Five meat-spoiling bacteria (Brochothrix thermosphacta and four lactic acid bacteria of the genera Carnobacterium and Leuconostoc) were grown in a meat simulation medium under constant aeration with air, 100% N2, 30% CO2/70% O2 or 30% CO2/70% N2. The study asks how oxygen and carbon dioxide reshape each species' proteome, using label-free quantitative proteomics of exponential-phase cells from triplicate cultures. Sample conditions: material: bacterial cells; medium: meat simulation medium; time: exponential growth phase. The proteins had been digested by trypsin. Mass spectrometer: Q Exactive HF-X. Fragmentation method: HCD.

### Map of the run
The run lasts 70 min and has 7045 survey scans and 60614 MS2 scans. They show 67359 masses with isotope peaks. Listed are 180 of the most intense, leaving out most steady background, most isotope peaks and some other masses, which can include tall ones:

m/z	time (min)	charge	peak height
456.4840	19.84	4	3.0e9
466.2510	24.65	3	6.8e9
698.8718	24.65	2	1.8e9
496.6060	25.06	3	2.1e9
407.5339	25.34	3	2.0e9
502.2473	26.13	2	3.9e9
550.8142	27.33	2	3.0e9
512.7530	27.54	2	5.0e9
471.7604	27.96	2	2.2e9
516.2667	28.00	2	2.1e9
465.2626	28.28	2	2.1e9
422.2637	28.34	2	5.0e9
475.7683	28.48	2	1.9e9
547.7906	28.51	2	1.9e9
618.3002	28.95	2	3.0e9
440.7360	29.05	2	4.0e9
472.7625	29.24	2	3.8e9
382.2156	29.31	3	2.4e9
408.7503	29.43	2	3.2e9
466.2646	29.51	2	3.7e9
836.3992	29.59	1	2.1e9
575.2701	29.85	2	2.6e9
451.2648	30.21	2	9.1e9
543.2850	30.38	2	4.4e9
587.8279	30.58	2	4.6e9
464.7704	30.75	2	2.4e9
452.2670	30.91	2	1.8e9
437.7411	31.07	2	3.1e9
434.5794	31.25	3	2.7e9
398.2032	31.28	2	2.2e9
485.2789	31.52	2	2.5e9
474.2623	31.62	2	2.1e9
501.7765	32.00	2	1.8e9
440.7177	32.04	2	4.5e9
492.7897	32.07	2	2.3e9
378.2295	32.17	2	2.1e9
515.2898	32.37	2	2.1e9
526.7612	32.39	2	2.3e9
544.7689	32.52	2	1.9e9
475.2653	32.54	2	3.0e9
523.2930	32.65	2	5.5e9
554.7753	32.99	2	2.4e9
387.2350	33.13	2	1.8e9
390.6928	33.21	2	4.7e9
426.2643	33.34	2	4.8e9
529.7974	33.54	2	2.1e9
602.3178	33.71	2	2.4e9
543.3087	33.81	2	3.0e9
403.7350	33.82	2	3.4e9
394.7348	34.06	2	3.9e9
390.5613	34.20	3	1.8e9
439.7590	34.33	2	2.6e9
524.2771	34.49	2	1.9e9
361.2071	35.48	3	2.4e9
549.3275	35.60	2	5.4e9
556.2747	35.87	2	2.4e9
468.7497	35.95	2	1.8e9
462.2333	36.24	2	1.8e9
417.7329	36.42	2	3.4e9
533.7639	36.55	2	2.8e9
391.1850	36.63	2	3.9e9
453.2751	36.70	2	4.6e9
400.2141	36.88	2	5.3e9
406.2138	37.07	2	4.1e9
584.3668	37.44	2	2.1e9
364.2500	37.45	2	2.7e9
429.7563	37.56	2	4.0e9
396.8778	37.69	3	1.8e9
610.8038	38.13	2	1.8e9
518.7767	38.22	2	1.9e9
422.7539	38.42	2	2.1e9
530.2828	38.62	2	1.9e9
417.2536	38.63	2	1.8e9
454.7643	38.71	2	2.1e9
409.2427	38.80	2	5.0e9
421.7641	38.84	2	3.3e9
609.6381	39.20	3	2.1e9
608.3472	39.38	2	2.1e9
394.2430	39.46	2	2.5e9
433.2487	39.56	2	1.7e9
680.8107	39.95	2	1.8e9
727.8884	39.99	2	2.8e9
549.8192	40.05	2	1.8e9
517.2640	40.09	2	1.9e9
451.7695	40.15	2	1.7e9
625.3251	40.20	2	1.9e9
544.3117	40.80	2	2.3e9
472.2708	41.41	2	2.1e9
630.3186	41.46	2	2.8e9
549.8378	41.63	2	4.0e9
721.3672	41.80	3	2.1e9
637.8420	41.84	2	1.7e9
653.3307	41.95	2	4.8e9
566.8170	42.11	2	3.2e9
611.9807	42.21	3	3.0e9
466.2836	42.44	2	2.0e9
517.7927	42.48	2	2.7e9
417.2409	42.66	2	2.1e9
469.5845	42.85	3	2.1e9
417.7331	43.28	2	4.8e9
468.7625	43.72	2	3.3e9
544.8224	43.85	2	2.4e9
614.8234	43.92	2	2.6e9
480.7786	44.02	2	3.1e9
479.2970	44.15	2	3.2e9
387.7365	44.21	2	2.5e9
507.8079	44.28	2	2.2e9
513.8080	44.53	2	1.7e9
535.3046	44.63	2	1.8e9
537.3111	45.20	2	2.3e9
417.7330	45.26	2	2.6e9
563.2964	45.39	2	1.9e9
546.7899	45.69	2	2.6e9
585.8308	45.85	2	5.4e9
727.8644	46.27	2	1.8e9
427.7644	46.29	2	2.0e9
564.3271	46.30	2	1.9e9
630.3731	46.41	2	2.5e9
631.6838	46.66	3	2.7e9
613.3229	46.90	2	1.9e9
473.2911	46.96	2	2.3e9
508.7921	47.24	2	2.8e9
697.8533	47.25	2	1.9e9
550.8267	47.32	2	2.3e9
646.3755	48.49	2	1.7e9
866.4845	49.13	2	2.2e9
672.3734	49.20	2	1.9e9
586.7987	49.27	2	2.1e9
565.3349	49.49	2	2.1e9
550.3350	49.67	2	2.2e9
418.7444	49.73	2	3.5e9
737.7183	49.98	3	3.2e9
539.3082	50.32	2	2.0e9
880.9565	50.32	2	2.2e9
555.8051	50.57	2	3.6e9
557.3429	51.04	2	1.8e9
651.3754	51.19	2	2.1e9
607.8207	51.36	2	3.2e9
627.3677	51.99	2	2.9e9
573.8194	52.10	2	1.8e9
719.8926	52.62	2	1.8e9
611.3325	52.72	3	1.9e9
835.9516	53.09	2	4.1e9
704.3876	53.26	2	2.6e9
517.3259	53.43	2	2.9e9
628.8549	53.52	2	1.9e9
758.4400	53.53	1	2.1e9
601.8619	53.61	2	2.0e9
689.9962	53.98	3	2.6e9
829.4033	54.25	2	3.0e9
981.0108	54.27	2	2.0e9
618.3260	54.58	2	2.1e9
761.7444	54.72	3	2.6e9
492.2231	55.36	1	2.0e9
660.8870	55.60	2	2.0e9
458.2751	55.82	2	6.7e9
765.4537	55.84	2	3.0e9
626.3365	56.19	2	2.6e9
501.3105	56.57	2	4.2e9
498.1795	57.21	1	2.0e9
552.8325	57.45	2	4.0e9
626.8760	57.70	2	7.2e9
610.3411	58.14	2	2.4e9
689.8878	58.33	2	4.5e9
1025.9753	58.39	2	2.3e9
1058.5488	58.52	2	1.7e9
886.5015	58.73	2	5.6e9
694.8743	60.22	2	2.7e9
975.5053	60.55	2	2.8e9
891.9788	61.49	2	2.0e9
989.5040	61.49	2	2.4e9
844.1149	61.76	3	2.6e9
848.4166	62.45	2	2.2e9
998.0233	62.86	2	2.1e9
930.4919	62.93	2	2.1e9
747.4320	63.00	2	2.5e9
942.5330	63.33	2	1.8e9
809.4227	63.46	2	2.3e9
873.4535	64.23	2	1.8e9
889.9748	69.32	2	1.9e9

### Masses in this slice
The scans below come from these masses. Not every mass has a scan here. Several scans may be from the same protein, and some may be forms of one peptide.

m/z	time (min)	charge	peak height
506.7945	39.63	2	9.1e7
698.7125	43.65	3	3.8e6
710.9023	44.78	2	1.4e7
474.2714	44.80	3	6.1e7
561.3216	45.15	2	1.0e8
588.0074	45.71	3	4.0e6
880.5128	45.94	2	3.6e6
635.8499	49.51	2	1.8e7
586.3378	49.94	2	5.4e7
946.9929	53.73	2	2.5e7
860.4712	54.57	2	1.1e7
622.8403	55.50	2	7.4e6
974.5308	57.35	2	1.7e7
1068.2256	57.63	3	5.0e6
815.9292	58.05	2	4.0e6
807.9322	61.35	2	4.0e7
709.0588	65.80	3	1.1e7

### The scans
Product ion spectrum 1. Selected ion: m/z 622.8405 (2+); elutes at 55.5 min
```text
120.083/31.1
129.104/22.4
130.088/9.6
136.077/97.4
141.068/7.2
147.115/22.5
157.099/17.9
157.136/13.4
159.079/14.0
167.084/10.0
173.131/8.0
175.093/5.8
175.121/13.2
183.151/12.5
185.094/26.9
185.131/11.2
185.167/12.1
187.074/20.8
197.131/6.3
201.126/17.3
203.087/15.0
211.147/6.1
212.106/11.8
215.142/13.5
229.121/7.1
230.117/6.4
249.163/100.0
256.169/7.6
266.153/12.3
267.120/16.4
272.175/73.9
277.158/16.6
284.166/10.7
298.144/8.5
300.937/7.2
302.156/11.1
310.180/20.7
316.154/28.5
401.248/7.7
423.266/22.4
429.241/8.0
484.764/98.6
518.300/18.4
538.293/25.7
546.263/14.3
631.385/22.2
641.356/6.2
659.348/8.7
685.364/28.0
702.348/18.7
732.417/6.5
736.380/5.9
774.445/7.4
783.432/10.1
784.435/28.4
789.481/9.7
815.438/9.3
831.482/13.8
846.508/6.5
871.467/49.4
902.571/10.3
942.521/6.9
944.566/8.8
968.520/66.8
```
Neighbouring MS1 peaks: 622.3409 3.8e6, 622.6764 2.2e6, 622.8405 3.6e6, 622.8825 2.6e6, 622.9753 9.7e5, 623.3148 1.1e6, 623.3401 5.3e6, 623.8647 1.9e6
Assignment: LSDLLSDLDPR with an M+1 precursor
Chance of being right: 85%
Alternatives: something unlisted, 15%
Peak annotations: 175.12: y1 +R; 272.18: y2 +P; 702.35: y6; 815.44: y7 +L; 201.13: b2 +LS; 316.15: b3 +D; 429.24: b4 +L; 298.14: b3-H2O; 173.13: a2; 401.25: a4

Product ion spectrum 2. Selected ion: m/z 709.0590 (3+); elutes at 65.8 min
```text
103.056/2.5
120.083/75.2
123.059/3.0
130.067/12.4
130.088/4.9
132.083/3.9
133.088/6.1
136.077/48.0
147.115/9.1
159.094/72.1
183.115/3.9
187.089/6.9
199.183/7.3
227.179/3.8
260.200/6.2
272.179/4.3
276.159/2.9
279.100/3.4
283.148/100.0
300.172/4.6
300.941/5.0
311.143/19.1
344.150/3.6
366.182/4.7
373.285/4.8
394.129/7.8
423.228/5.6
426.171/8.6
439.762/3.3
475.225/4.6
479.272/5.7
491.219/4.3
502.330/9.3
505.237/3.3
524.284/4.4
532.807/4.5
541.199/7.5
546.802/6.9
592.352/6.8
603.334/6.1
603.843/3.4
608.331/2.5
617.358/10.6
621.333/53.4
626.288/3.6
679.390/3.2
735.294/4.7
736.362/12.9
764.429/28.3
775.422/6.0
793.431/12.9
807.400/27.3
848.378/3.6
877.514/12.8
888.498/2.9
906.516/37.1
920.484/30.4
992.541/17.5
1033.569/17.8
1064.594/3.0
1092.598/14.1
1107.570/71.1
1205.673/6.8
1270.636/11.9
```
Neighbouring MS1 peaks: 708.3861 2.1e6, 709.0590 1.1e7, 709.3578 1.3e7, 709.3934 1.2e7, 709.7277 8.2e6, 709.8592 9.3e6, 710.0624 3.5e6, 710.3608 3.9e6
Assignment: LDHLLSNLWLLADPTFEK
Chance of being right: 99%
Peak annotations: 147.12: y1 +K; 276.16: y2 +E; 423.23: y3 +F; 621.33: y5 +PT; 736.36: y6 +D; 807.40: y7 +A; 920.48: y8 +L; 1033.57: y9 +L; 366.18: b3 +LDH; 479.27: b4 +L; 592.35: b5 +L; 679.39: b6 +S; 793.43: b7 +N; 906.52: b8 +L; 1092.60: b9 +W; 546.80: b9 2+; 1205.67: b10 +L; 130.09: y1-NH3; 775.42: b7-H2O; 888.50: b8-H2O; 199.18: LL-CO internal; 227.18: LL internal; 272.18: LW-CO internal; 300.17: LW internal; 475.23: PTFE internal; 120.08: imm F; 159.09: imm W

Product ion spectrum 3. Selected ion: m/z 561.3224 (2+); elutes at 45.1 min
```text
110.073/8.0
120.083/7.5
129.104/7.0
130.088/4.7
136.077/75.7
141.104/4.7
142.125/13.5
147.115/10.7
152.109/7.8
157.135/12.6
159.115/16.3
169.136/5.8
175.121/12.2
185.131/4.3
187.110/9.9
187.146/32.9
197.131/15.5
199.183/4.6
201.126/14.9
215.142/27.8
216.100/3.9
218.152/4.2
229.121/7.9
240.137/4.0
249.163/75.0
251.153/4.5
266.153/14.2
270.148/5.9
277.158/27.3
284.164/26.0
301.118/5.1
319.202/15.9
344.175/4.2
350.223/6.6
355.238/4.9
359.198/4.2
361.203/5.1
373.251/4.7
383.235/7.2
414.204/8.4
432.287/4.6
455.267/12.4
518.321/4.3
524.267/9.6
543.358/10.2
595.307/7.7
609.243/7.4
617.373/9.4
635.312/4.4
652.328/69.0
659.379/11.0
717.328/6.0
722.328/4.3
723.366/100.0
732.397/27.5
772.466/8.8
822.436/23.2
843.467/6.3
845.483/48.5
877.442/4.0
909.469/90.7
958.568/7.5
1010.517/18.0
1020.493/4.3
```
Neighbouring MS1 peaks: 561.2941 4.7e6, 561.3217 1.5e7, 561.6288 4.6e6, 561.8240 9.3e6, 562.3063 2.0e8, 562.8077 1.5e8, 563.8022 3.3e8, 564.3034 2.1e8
Assignment: YLIDNAITAK
Chance of being right: 99%
Peak annotations: 147.12: y1 +K; 218.15: y2 +A; 319.20: y3 +T; 432.29: y4 +I; 617.37: y6 +NA; 732.40: y7 +D; 845.48: y8 +I; 958.57: y9 +L; 277.16: b2 +YL; 129.10: y1-H2O; 130.09: y1-NH3; 201.13: y2-NH3; 249.16: a2; 301.12: DNA internal; 414.20: IDNA internal; 136.08: imm Y
Looks chimeric with: LTSVAGAYWR/2 at m/z 562.31, with 175.12: y1; 215.14: b2; 361.20: y2; 524.27: y3; 595.31: y4; 652.33: y5; 723.37: y6; 822.44: y7; 909.47: y8; 1010.52: y9

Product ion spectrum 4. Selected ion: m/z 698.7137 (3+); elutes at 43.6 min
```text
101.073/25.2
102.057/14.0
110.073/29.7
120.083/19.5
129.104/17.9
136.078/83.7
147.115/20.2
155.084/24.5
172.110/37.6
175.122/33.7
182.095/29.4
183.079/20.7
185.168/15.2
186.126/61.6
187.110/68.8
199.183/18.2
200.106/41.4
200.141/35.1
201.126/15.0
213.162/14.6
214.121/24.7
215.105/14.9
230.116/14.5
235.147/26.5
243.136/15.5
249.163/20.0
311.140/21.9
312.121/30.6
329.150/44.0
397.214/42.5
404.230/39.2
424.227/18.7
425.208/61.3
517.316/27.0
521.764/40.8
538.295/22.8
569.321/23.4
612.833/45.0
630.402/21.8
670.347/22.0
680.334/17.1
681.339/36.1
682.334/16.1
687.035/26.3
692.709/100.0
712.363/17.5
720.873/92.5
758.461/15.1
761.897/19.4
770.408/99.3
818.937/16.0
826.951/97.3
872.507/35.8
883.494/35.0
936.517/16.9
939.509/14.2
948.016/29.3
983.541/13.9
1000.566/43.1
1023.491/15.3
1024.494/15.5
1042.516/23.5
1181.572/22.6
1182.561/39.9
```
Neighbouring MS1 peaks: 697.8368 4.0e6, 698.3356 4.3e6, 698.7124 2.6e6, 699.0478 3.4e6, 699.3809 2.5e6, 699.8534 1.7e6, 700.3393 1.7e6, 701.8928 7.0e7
Assignment: QAEILVTDSHQNQLLTQR
Chance of being right: 99%
Peak annotations: 175.12: y1 +R; 404.23: y3 +TQ; 517.32: y4 +L; 630.40: y5 +L; 758.46: y6 +Q; 872.51: y7 +N; 1000.57: y8 +Q; 569.32: y9 2+ +H; 612.83: y10 2+ +S; 670.35: y11 2+ +D; 720.87: y12 2+ +T; 770.41: y13 2+ +V; 826.95: y14 2+ +L; 883.49: y15 2+ +I; 948.02: y16 2+ +E; 200.11: b2 +QA; 329.15: b3 +E; 983.54: y8-NH3; 712.36: y12-NH3 2+; 761.90: y13-NH3 2+; 182.10: b2-H2O; 183.08: b2-NH3; 311.14: b3-H2O; 312.12: b3-NH3; 424.23: b4-H2O; 425.21: b4-NH3; 538.30: b5-NH3; 101.07: a1; 172.11: a2; 692.71: prec-H2O 3+; 185.17: LV-CO internal; 201.13: VT internal; 213.16: LV internal; 230.12: TQ internal; 243.14: EI internal; 102.06: imm E; 110.07: imm H

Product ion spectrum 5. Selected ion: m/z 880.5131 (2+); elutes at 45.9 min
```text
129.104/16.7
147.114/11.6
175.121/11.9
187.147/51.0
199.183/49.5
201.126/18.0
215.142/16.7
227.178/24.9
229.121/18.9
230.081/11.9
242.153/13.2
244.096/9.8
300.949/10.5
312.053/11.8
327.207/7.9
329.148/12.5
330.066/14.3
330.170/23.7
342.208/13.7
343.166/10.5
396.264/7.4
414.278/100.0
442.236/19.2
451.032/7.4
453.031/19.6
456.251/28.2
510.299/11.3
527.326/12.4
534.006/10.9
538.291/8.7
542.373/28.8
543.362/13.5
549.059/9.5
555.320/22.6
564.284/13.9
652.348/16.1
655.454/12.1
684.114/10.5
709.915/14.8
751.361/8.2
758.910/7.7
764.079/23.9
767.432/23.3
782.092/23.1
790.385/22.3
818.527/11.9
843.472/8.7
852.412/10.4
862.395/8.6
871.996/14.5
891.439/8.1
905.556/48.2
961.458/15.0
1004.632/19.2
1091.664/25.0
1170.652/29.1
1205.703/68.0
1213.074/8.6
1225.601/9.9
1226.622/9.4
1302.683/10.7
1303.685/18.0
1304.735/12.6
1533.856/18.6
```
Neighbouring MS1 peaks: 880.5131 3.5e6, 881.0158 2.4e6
Assignment: IIDNVNSVSYLKPGLK
Chance of being right: 99%
Peak annotations: 147.11: y1 +K; 414.28: y4 +PGL; 542.37: y5 +K; 655.45: y6 +L; 818.53: y7 +Y; 905.56: y8 +S; 1004.63: y9 +V; 1091.66: y10 +S; 1205.70: y11 +N; 709.92: y13 2+ +NV; 1533.86: y14 +D; 767.43: y14 2+; 227.18: b2 +II; 342.21: b3 +D; 456.25: b4 +N; 555.32: b5 +V; 129.10: y1-H2O; 396.26: y4-H2O; 758.91: y14-NH3 2+; 538.29: b5-NH3; 652.35: b6-NH3; 199.18: a2; 527.33: a5; 872.00: prec-NH3 2+; 201.13: ID-CO internal; 229.12: ID internal; 230.08: DN internal; 329.15: DNV internal; 343.17: IDN internal; 442.24: IDNV internal

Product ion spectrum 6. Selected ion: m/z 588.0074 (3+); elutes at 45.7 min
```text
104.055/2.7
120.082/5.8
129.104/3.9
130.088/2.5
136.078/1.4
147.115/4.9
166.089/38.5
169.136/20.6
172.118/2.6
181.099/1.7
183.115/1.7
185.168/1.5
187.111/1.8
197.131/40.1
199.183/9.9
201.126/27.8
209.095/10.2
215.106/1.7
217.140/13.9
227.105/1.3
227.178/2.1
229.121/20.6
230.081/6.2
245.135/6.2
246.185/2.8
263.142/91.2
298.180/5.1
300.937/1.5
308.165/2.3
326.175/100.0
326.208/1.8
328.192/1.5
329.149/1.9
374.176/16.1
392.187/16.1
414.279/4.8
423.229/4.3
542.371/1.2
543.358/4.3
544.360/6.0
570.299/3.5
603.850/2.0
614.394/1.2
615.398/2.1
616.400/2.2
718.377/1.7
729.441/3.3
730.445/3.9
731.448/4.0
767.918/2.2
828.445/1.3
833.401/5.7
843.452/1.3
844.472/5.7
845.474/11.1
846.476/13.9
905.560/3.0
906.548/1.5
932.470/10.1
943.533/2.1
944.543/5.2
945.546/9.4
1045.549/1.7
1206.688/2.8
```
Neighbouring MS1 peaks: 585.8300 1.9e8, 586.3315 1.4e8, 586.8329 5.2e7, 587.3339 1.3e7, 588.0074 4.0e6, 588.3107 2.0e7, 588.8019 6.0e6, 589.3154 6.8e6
Assignment: IIDNVN(deam)SVSYLKPGLK with an M+1 precursor
Chance of being right: 60%
Alternatives: something unlisted, 40%
Peak annotations: 147.12: y1 +K; 414.28: y4 +PGL; 542.37: y5 +K; 905.56: y8 +SYL; 1206.69: y11 +N(deam)SV; 603.85: y11 2+; 767.92: y14 2+ +DNV; 227.18: b2 +II; 129.10: y1-H2O; 130.09: y1-NH3; 199.18: a2; 136.08: imm Y

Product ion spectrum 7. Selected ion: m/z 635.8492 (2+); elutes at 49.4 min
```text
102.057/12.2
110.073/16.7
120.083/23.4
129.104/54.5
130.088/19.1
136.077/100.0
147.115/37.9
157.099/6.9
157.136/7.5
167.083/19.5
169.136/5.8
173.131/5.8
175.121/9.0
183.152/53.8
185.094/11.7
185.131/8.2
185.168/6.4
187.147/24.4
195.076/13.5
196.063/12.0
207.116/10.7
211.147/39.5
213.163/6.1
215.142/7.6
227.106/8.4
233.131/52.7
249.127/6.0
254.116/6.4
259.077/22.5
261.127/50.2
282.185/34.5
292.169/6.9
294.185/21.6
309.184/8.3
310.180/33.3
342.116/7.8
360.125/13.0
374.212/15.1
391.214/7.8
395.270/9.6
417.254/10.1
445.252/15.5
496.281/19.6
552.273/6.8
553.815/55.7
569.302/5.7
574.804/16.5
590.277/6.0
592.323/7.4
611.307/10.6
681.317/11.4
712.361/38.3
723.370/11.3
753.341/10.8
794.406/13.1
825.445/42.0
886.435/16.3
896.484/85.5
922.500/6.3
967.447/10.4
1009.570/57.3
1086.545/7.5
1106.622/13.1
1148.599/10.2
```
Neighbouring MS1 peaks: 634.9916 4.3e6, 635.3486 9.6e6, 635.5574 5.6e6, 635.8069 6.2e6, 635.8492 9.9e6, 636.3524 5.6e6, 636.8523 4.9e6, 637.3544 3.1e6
Assignment: YPLALTDSVYK with an M+1 precursor
Chance of being right: 99%
Peak annotations: 147.12: y1 +K; 310.18: y2 +Y; 496.28: y4 +SV; 611.31: y5 +D; 712.36: y6 +T; 825.45: y7 +L; 896.48: y8 +A; 1009.57: y9 +L; 1106.62: y10 +P; 553.82: y10 2+; 261.13: b2 +YP; 374.21: b3 +L; 445.25: b4 +A; 129.10: y1-H2O; 130.09: y1-NH3; 292.17: y2-H2O; 233.13: a2; 417.25: a4; 157.14: LA-CO internal; 183.15: PL-CO internal; 185.13: LA internal; 187.15: LT-CO internal; 211.15: PL internal; 215.14: LT internal; 282.19: PLA internal; 395.27: PLAL internal; 136.08: imm Y

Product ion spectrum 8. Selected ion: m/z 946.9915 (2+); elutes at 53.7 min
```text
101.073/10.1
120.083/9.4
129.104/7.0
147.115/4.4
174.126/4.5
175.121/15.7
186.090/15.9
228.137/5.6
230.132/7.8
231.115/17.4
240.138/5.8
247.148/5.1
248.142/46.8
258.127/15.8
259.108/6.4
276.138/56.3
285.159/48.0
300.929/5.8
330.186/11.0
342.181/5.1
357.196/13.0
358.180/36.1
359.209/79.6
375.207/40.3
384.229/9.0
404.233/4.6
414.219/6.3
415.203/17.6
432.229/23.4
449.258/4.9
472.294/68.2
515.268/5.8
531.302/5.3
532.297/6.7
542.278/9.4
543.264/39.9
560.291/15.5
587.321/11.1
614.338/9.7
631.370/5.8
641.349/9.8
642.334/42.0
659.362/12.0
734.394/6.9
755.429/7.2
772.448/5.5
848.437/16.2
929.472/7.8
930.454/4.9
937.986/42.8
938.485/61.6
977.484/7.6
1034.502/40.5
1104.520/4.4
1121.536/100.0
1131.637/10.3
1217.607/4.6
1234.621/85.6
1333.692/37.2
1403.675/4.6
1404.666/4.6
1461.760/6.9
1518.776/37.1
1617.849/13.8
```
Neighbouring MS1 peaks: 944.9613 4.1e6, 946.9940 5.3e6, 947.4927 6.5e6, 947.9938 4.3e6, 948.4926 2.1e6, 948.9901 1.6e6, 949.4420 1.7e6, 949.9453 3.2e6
Assignment: QFVGQVISGENFDLPSR
Chance of being right: 99%
Peak annotations: 175.12: y1 +R; 359.21: y3 +PS; 472.29: y4 +L; 587.32: y5 +D; 734.39: y6 +F; 848.44: y7 +N; 977.48: y8 +E; 1034.50: y9 +G; 1121.54: y10 +S; 1234.62: y11 +I; 1333.69: y12 +V; 1461.76: y13 +Q; 1518.78: y14 +G; 1617.85: y15 +V; 276.14: b2 +QF; 375.21: b3 +V; 432.23: b4 +G; 560.29: b5 +Q; 659.36: b6 +V; 772.45: b7 +I; 342.18: y3-NH3; 1104.52: y10-NH3; 1217.61: y11-NH3; 258.13: b2-H2O; 259.11: b2-NH3; 357.20: b3-H2O; 358.18: b3-NH3; 414.22: b4-H2O; 415.20: b4-NH3; 542.28: b5-H2O; 543.26: b5-NH3; 641.35: b6-H2O; 642.33: b6-NH3; 1403.68: b13-H2O; 1404.67: b13-NH3; 101.07: a1; 248.14: a2; 404.23: a4; 532.30: a5; 937.99: prec-H2O 2+; 938.49: prec-NH3 2+; 186.09: GQ internal; 228.14: QV internal; 247.15: FV internal; 285.16: VGQ internal; 384.23: VGQV internal; 120.08: imm F

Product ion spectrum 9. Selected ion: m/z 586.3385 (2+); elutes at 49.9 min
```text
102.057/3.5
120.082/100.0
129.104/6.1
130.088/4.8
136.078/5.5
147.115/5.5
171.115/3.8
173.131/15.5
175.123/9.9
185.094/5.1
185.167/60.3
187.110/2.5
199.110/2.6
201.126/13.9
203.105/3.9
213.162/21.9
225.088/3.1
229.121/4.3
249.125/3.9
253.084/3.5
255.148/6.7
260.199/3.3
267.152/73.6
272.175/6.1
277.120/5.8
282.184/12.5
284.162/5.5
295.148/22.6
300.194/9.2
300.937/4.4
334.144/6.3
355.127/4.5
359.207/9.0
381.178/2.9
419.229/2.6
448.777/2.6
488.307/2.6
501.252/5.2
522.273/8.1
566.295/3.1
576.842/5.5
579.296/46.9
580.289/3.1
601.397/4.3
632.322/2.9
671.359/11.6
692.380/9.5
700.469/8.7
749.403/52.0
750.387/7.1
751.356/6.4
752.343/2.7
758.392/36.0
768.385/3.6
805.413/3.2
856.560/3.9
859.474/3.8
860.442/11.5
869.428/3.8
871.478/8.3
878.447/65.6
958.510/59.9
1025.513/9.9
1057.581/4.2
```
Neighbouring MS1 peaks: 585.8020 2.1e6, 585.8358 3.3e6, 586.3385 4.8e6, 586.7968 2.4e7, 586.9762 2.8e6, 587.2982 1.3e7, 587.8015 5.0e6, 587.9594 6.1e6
Assignment: LVSISGIYYR with an M+1 precursor
Chance of being right: 99%
Peak annotations: 175.12: y1 +R; 501.25: y3 +YY; 671.36: y5 +GI; 758.39: y6 +S; 871.48: y7 +I; 958.51: y8 +S; 1057.58: y9 +V; 213.16: b2 +LV; 300.19: b3 +S; 282.18: b3-H2O; 185.17: a2; 136.08: imm Y

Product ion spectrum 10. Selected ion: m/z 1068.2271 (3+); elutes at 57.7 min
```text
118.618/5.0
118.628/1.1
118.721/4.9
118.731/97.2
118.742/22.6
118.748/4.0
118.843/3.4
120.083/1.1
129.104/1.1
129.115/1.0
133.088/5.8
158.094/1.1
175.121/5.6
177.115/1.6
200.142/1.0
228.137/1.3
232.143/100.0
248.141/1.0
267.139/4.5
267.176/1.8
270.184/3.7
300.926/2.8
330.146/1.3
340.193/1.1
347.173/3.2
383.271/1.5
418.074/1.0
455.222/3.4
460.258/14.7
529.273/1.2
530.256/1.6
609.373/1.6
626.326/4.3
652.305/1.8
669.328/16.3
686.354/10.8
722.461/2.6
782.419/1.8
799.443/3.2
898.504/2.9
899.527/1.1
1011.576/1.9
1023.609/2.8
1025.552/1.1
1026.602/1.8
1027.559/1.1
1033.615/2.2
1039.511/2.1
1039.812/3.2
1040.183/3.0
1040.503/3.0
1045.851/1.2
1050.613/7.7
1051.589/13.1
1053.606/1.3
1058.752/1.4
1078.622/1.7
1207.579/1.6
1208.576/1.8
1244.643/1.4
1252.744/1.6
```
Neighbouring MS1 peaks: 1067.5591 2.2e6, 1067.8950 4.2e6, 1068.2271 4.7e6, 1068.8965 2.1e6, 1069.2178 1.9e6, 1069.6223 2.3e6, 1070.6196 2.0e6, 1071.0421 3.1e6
Assignment: unknown

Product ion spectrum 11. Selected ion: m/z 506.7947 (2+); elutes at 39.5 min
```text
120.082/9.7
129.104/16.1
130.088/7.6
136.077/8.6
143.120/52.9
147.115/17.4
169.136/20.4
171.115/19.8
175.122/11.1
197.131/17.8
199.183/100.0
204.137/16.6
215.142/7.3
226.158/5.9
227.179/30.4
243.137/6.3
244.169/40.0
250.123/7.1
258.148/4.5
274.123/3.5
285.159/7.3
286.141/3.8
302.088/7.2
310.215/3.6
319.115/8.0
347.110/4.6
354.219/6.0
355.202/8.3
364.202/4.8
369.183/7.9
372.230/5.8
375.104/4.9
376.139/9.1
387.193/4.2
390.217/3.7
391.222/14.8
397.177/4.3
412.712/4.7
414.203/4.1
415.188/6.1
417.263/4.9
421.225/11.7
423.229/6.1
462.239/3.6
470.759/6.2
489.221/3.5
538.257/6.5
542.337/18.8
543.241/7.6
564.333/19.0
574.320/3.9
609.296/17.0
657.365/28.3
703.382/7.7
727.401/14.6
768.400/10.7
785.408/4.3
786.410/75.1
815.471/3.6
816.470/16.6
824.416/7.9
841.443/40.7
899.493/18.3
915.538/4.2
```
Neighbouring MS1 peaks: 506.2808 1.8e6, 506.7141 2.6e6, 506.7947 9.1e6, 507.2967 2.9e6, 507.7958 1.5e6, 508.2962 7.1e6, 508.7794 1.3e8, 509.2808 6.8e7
Assignment: LLEDGLQPK
Chance of being right: 99%
Peak annotations: 147.12: y1 +K; 244.17: y2 +P; 372.23: y3 +Q; 542.34: y5 +GL; 657.37: y6 +D; 786.41: y7 +E; 899.49: y8 +L; 227.18: b2 +LL; 129.10: y1-H2O; 130.09: y1-NH3; 226.16: y2-H2O; 354.22: y3-H2O; 355.20: y3-NH3; 768.40: y7-H2O; 199.18: a2; 143.12: GL-CO internal; 171.12: GL internal; 215.14: LE-CO internal; 243.14: LE internal; 286.14: DGL internal; 414.20: DGLQ internal; 415.19: LEDG internal

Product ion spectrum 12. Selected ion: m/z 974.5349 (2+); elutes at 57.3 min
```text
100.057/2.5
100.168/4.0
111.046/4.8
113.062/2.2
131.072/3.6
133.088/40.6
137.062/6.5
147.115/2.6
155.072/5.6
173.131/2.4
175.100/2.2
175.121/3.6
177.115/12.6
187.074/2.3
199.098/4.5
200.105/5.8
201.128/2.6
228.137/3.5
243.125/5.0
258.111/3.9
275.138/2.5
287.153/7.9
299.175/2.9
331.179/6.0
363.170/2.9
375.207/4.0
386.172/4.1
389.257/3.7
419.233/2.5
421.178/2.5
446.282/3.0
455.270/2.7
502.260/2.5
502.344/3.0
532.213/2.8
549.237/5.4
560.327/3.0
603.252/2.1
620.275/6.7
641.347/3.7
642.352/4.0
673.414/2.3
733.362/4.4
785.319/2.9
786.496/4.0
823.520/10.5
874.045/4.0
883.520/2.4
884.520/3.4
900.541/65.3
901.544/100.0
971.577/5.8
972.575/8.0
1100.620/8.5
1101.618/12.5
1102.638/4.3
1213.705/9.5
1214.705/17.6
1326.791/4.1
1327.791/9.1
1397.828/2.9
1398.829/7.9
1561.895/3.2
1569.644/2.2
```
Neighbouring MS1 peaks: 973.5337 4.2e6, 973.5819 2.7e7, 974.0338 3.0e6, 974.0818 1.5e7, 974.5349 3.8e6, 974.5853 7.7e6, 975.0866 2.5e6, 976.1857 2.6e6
Assignment: ADAQYAIIEANGNILTLR with an M+2 precursor
Chance of being right: 99%
Peak annotations: 175.12: y1 +R; 389.26: y3 +TL; 502.34: y4 +L; 786.50: y7 +GNI; 900.54: y8 +N; 971.58: y9 +A; 1100.62: y10 +E; 1213.71: y11 +I; 1326.79: y12 +I; 1397.83: y13 +A; 187.07: b2 +AD; 258.11: b3 +A; 386.17: b4 +Q; 549.24: b5 +Y; 620.28: b6 +A; 733.36: b7 +I; 532.21: b5-NH3; 603.25: b6-NH3; 363.17: AQY internal; 901.54: y8 M+1; 972.58: y9 M+1; 1101.62: y10 M+1; 1214.71: y11 M+1; 1327.79: y12 M+1; 1398.83: y13 M+1

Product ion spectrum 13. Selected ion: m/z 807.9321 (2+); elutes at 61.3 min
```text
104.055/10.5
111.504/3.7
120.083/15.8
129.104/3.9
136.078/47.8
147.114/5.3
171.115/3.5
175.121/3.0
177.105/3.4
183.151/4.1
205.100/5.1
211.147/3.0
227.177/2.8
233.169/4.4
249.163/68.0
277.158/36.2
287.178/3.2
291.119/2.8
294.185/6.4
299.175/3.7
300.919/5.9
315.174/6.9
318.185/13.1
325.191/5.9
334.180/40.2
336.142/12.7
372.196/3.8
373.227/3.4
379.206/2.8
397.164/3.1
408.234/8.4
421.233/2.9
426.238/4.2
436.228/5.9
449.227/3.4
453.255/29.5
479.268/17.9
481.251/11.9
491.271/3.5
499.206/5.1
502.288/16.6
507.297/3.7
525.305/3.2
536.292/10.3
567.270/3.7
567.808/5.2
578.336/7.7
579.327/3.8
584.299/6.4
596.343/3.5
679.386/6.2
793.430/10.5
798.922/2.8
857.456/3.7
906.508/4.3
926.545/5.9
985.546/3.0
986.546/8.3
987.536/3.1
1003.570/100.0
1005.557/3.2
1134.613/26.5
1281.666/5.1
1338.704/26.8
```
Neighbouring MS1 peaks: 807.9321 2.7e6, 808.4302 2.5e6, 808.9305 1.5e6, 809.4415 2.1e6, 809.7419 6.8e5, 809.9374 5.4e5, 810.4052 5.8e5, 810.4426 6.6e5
Assignment: YLGFMPLNTVANFK
Chance of being right: 99%
Peak annotations: 147.11: y1 +K; 294.19: y2 +F; 479.27: y4 +AN; 578.34: y5 +V; 679.39: y6 +T; 793.43: y7 +N; 906.51: y8 +L; 1003.57: y9 +P; 502.29: y9 2+; 1134.61: y10 +M; 567.81: y10 2+; 1338.70: y12 +GF; 277.16: b2 +YL; 334.18: b3 +G; 481.25: b4 +F; 129.10: y1-H2O; 986.55: y9-NH3; 249.16: a2; 453.26: a4; 798.92: prec-H2O 2+; 171.12: LG internal; 177.11: GF-CO internal; 183.15: PL-CO internal; 205.10: GF internal; 211.15: PL internal; 318.19: LGF internal; 325.19: PLN internal; 336.14: GFM internal; 426.24: PLNT internal; 449.23: LGFM internal; 596.34: PLNTVA internal; 104.06: imm M; 120.08: imm F; 136.08: imm Y

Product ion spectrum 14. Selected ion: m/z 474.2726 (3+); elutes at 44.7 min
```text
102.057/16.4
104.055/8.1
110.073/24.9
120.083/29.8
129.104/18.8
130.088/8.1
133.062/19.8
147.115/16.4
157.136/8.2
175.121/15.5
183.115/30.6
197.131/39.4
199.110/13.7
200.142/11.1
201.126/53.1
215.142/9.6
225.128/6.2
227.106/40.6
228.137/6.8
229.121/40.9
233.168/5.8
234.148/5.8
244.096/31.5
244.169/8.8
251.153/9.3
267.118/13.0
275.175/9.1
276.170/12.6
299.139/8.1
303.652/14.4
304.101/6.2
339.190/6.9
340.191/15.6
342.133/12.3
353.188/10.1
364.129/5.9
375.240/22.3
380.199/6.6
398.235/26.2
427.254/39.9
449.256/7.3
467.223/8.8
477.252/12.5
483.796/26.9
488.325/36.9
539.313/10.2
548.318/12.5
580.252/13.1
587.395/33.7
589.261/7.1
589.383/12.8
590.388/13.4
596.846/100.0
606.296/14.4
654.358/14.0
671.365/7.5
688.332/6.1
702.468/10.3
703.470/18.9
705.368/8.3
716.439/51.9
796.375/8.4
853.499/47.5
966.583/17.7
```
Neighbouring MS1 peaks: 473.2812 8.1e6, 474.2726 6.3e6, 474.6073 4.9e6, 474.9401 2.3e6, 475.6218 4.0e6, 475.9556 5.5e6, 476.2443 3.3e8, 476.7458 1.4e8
Assignment: IDPELHEVLVTR
Chance of being right: 99%
Peak annotations: 175.12: y1 +R; 276.17: y2 +T; 375.24: y3 +V; 488.33: y4 +L; 587.40: y5 +V; 716.44: y6 +E; 853.50: y7 +H; 427.25: y7 2+; 966.58: y8 +L; 483.80: y8 2+; 548.32: y9 2+ +E; 596.85: y10 2+ +P; 398.24: y10 3+; 654.36: y11 2+ +D; 229.12: b2 +ID; 705.37: b6; 353.19: b6 2+; 539.31: y9-H2O 2+; 201.13: a2; 199.11: PE-CO internal; 227.11: PE internal; 251.15: LH internal; 340.19: PEL internal; 342.13: DPE internal; 380.20: ELH internal; 477.25: PELH internal; 606.30: PELHE internal; 102.06: imm E; 110.07: imm H

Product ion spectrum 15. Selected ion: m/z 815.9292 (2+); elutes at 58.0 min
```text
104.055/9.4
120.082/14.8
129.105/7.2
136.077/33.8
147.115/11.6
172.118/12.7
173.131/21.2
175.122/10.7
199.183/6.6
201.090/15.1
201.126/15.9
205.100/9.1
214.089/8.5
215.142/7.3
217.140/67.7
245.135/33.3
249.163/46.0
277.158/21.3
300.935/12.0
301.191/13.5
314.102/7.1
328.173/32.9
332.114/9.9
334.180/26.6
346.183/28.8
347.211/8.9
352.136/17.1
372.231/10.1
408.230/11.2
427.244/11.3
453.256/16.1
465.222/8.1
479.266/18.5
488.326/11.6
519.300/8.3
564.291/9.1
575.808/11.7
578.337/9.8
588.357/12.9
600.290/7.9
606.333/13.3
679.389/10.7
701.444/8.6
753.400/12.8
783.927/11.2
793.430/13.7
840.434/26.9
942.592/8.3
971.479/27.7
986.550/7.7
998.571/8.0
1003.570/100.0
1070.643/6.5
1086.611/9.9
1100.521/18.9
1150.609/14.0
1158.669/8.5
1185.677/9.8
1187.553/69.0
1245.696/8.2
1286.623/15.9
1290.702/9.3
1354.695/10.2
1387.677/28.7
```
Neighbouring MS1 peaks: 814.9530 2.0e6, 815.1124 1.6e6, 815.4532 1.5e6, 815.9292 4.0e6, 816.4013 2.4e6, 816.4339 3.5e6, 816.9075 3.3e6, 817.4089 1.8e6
Against scan 13, this peptide measures about 15.99 Da heavier. Recurring here: scan 13's b2, b3, y1, y4, y5, y6, y7 and y9. Moved by the same mass, divided by the ion's charge: that scan's y10 to 1150.61, y10 2+ to 575.81, y12 to 1354.70.
Assignment: YLGFM(ox)PLNTVANFK
Chance of being right: 99%
Peak annotations: 147.12: y1 +K; 408.23: y3 +NF; 479.27: y4 +A; 578.34: y5 +V; 679.39: y6 +T; 793.43: y7 +N; 1003.57: y9 +PL; 1150.61: y10 +M(ox); 575.81: y10 2+; 1354.70: y12 +GF; 277.16: b2 +YL; 334.18: b3 +G; 129.11: y1-H2O; 986.55: y9-NH3; 1086.61: y10-CH4SO; 1290.70: y12-CH4SO; 564.29: b5-CH4SO; 249.16: a2; 783.93: prec-CH4SO 2+; 352.14: GFM(ox) internal; 465.22: LGFM(ox) internal; 104.06: imm M; 120.08: imm F; 136.08: imm Y

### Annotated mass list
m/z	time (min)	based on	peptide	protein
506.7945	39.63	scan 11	LLEDGLQPK	Toxin-antitoxin system HicB family antitoxin (A0A9Q3SYQ3)
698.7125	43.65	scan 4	QAEILVTDSHQNQLLTQR	Zinc ABC transporter substrate-binding protein (A0A9Q3XTL6)
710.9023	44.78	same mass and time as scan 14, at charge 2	IDPELHEVLVTR	Toxin-antitoxin system HicB family antitoxin (A0A9Q3SYQ3)
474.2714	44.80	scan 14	IDPELHEVLVTR	Toxin-antitoxin system HicB family antitoxin (A0A9Q3SYQ3)
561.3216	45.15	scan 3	YLIDNAITAK	Toxin-antitoxin system HicB family antitoxin (A0A9Q3SYQ3)
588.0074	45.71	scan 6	IIDNVN(deam)SVSYLKPGLK with an M+1 precursor (uncertain)	Thiamine diphosphokinase (A0A9Q3SZT9), if the peptide is right
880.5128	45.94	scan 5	IIDNVNSVSYLKPGLK	Thiamine diphosphokinase (A0A9Q3SZT9)
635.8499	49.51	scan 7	YPLALTDSVYK with an M+1 precursor	Thiamine diphosphokinase (A0A9Q3SZT9)
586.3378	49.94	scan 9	LVSISGIYYR with an M+1 precursor	Toxin-antitoxin system HicB family antitoxin (A0A9Q3SYQ3)
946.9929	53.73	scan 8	QFVGQVISGENFDLPSR	Toxin-antitoxin system HicB family antitoxin (A0A9Q3SYQ3)
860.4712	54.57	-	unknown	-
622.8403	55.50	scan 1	LSDLLSDLDPR with an M+1 precursor	Zinc ABC transporter substrate-binding protein (A0A9Q3XTL6)
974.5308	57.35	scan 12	ADAQYAIIEANGNILTLR with an M+2 precursor	Toxin-antitoxin system HicB family antitoxin (A0A9Q3SYQ3)
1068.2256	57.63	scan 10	unknown	-
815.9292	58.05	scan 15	YLGFM(ox)PLNTVANFK	Thiamine diphosphokinase (A0A9Q3SZT9)
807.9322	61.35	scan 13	YLGFMPLNTVANFK	Thiamine diphosphokinase (A0A9Q3SZT9)
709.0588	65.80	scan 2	LDHLLSNLWLLADPTFEK	Thiamine diphosphokinase (A0A9Q3SZT9)

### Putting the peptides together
- Scans 1 and 4: 2 peptides of Zinc ABC transporter substrate-binding protein (KIJ12_01315, A0A9Q3XTL6). These scans cover residues 79-96 and 134-144 of its 284 residues.
- Scans 2, 5, 7, 13 and 15: 4 peptides of Thiamine diphosphokinase (KIJ12_08605, A0A9Q3SZT9). These scans cover residues 106-123, 130-145, 155-168 and 174-184 of its 214 residues. Scan 6 may belong here too.
- Scans 3, 8, 9, 11, 12 and 14: 6 peptides of Toxin-antitoxin system HicB family antitoxin (C122C_1256, A0A9Q3SYQ3). These scans cover residues 19-30, 45-53 and 59-113 of its 116 residues.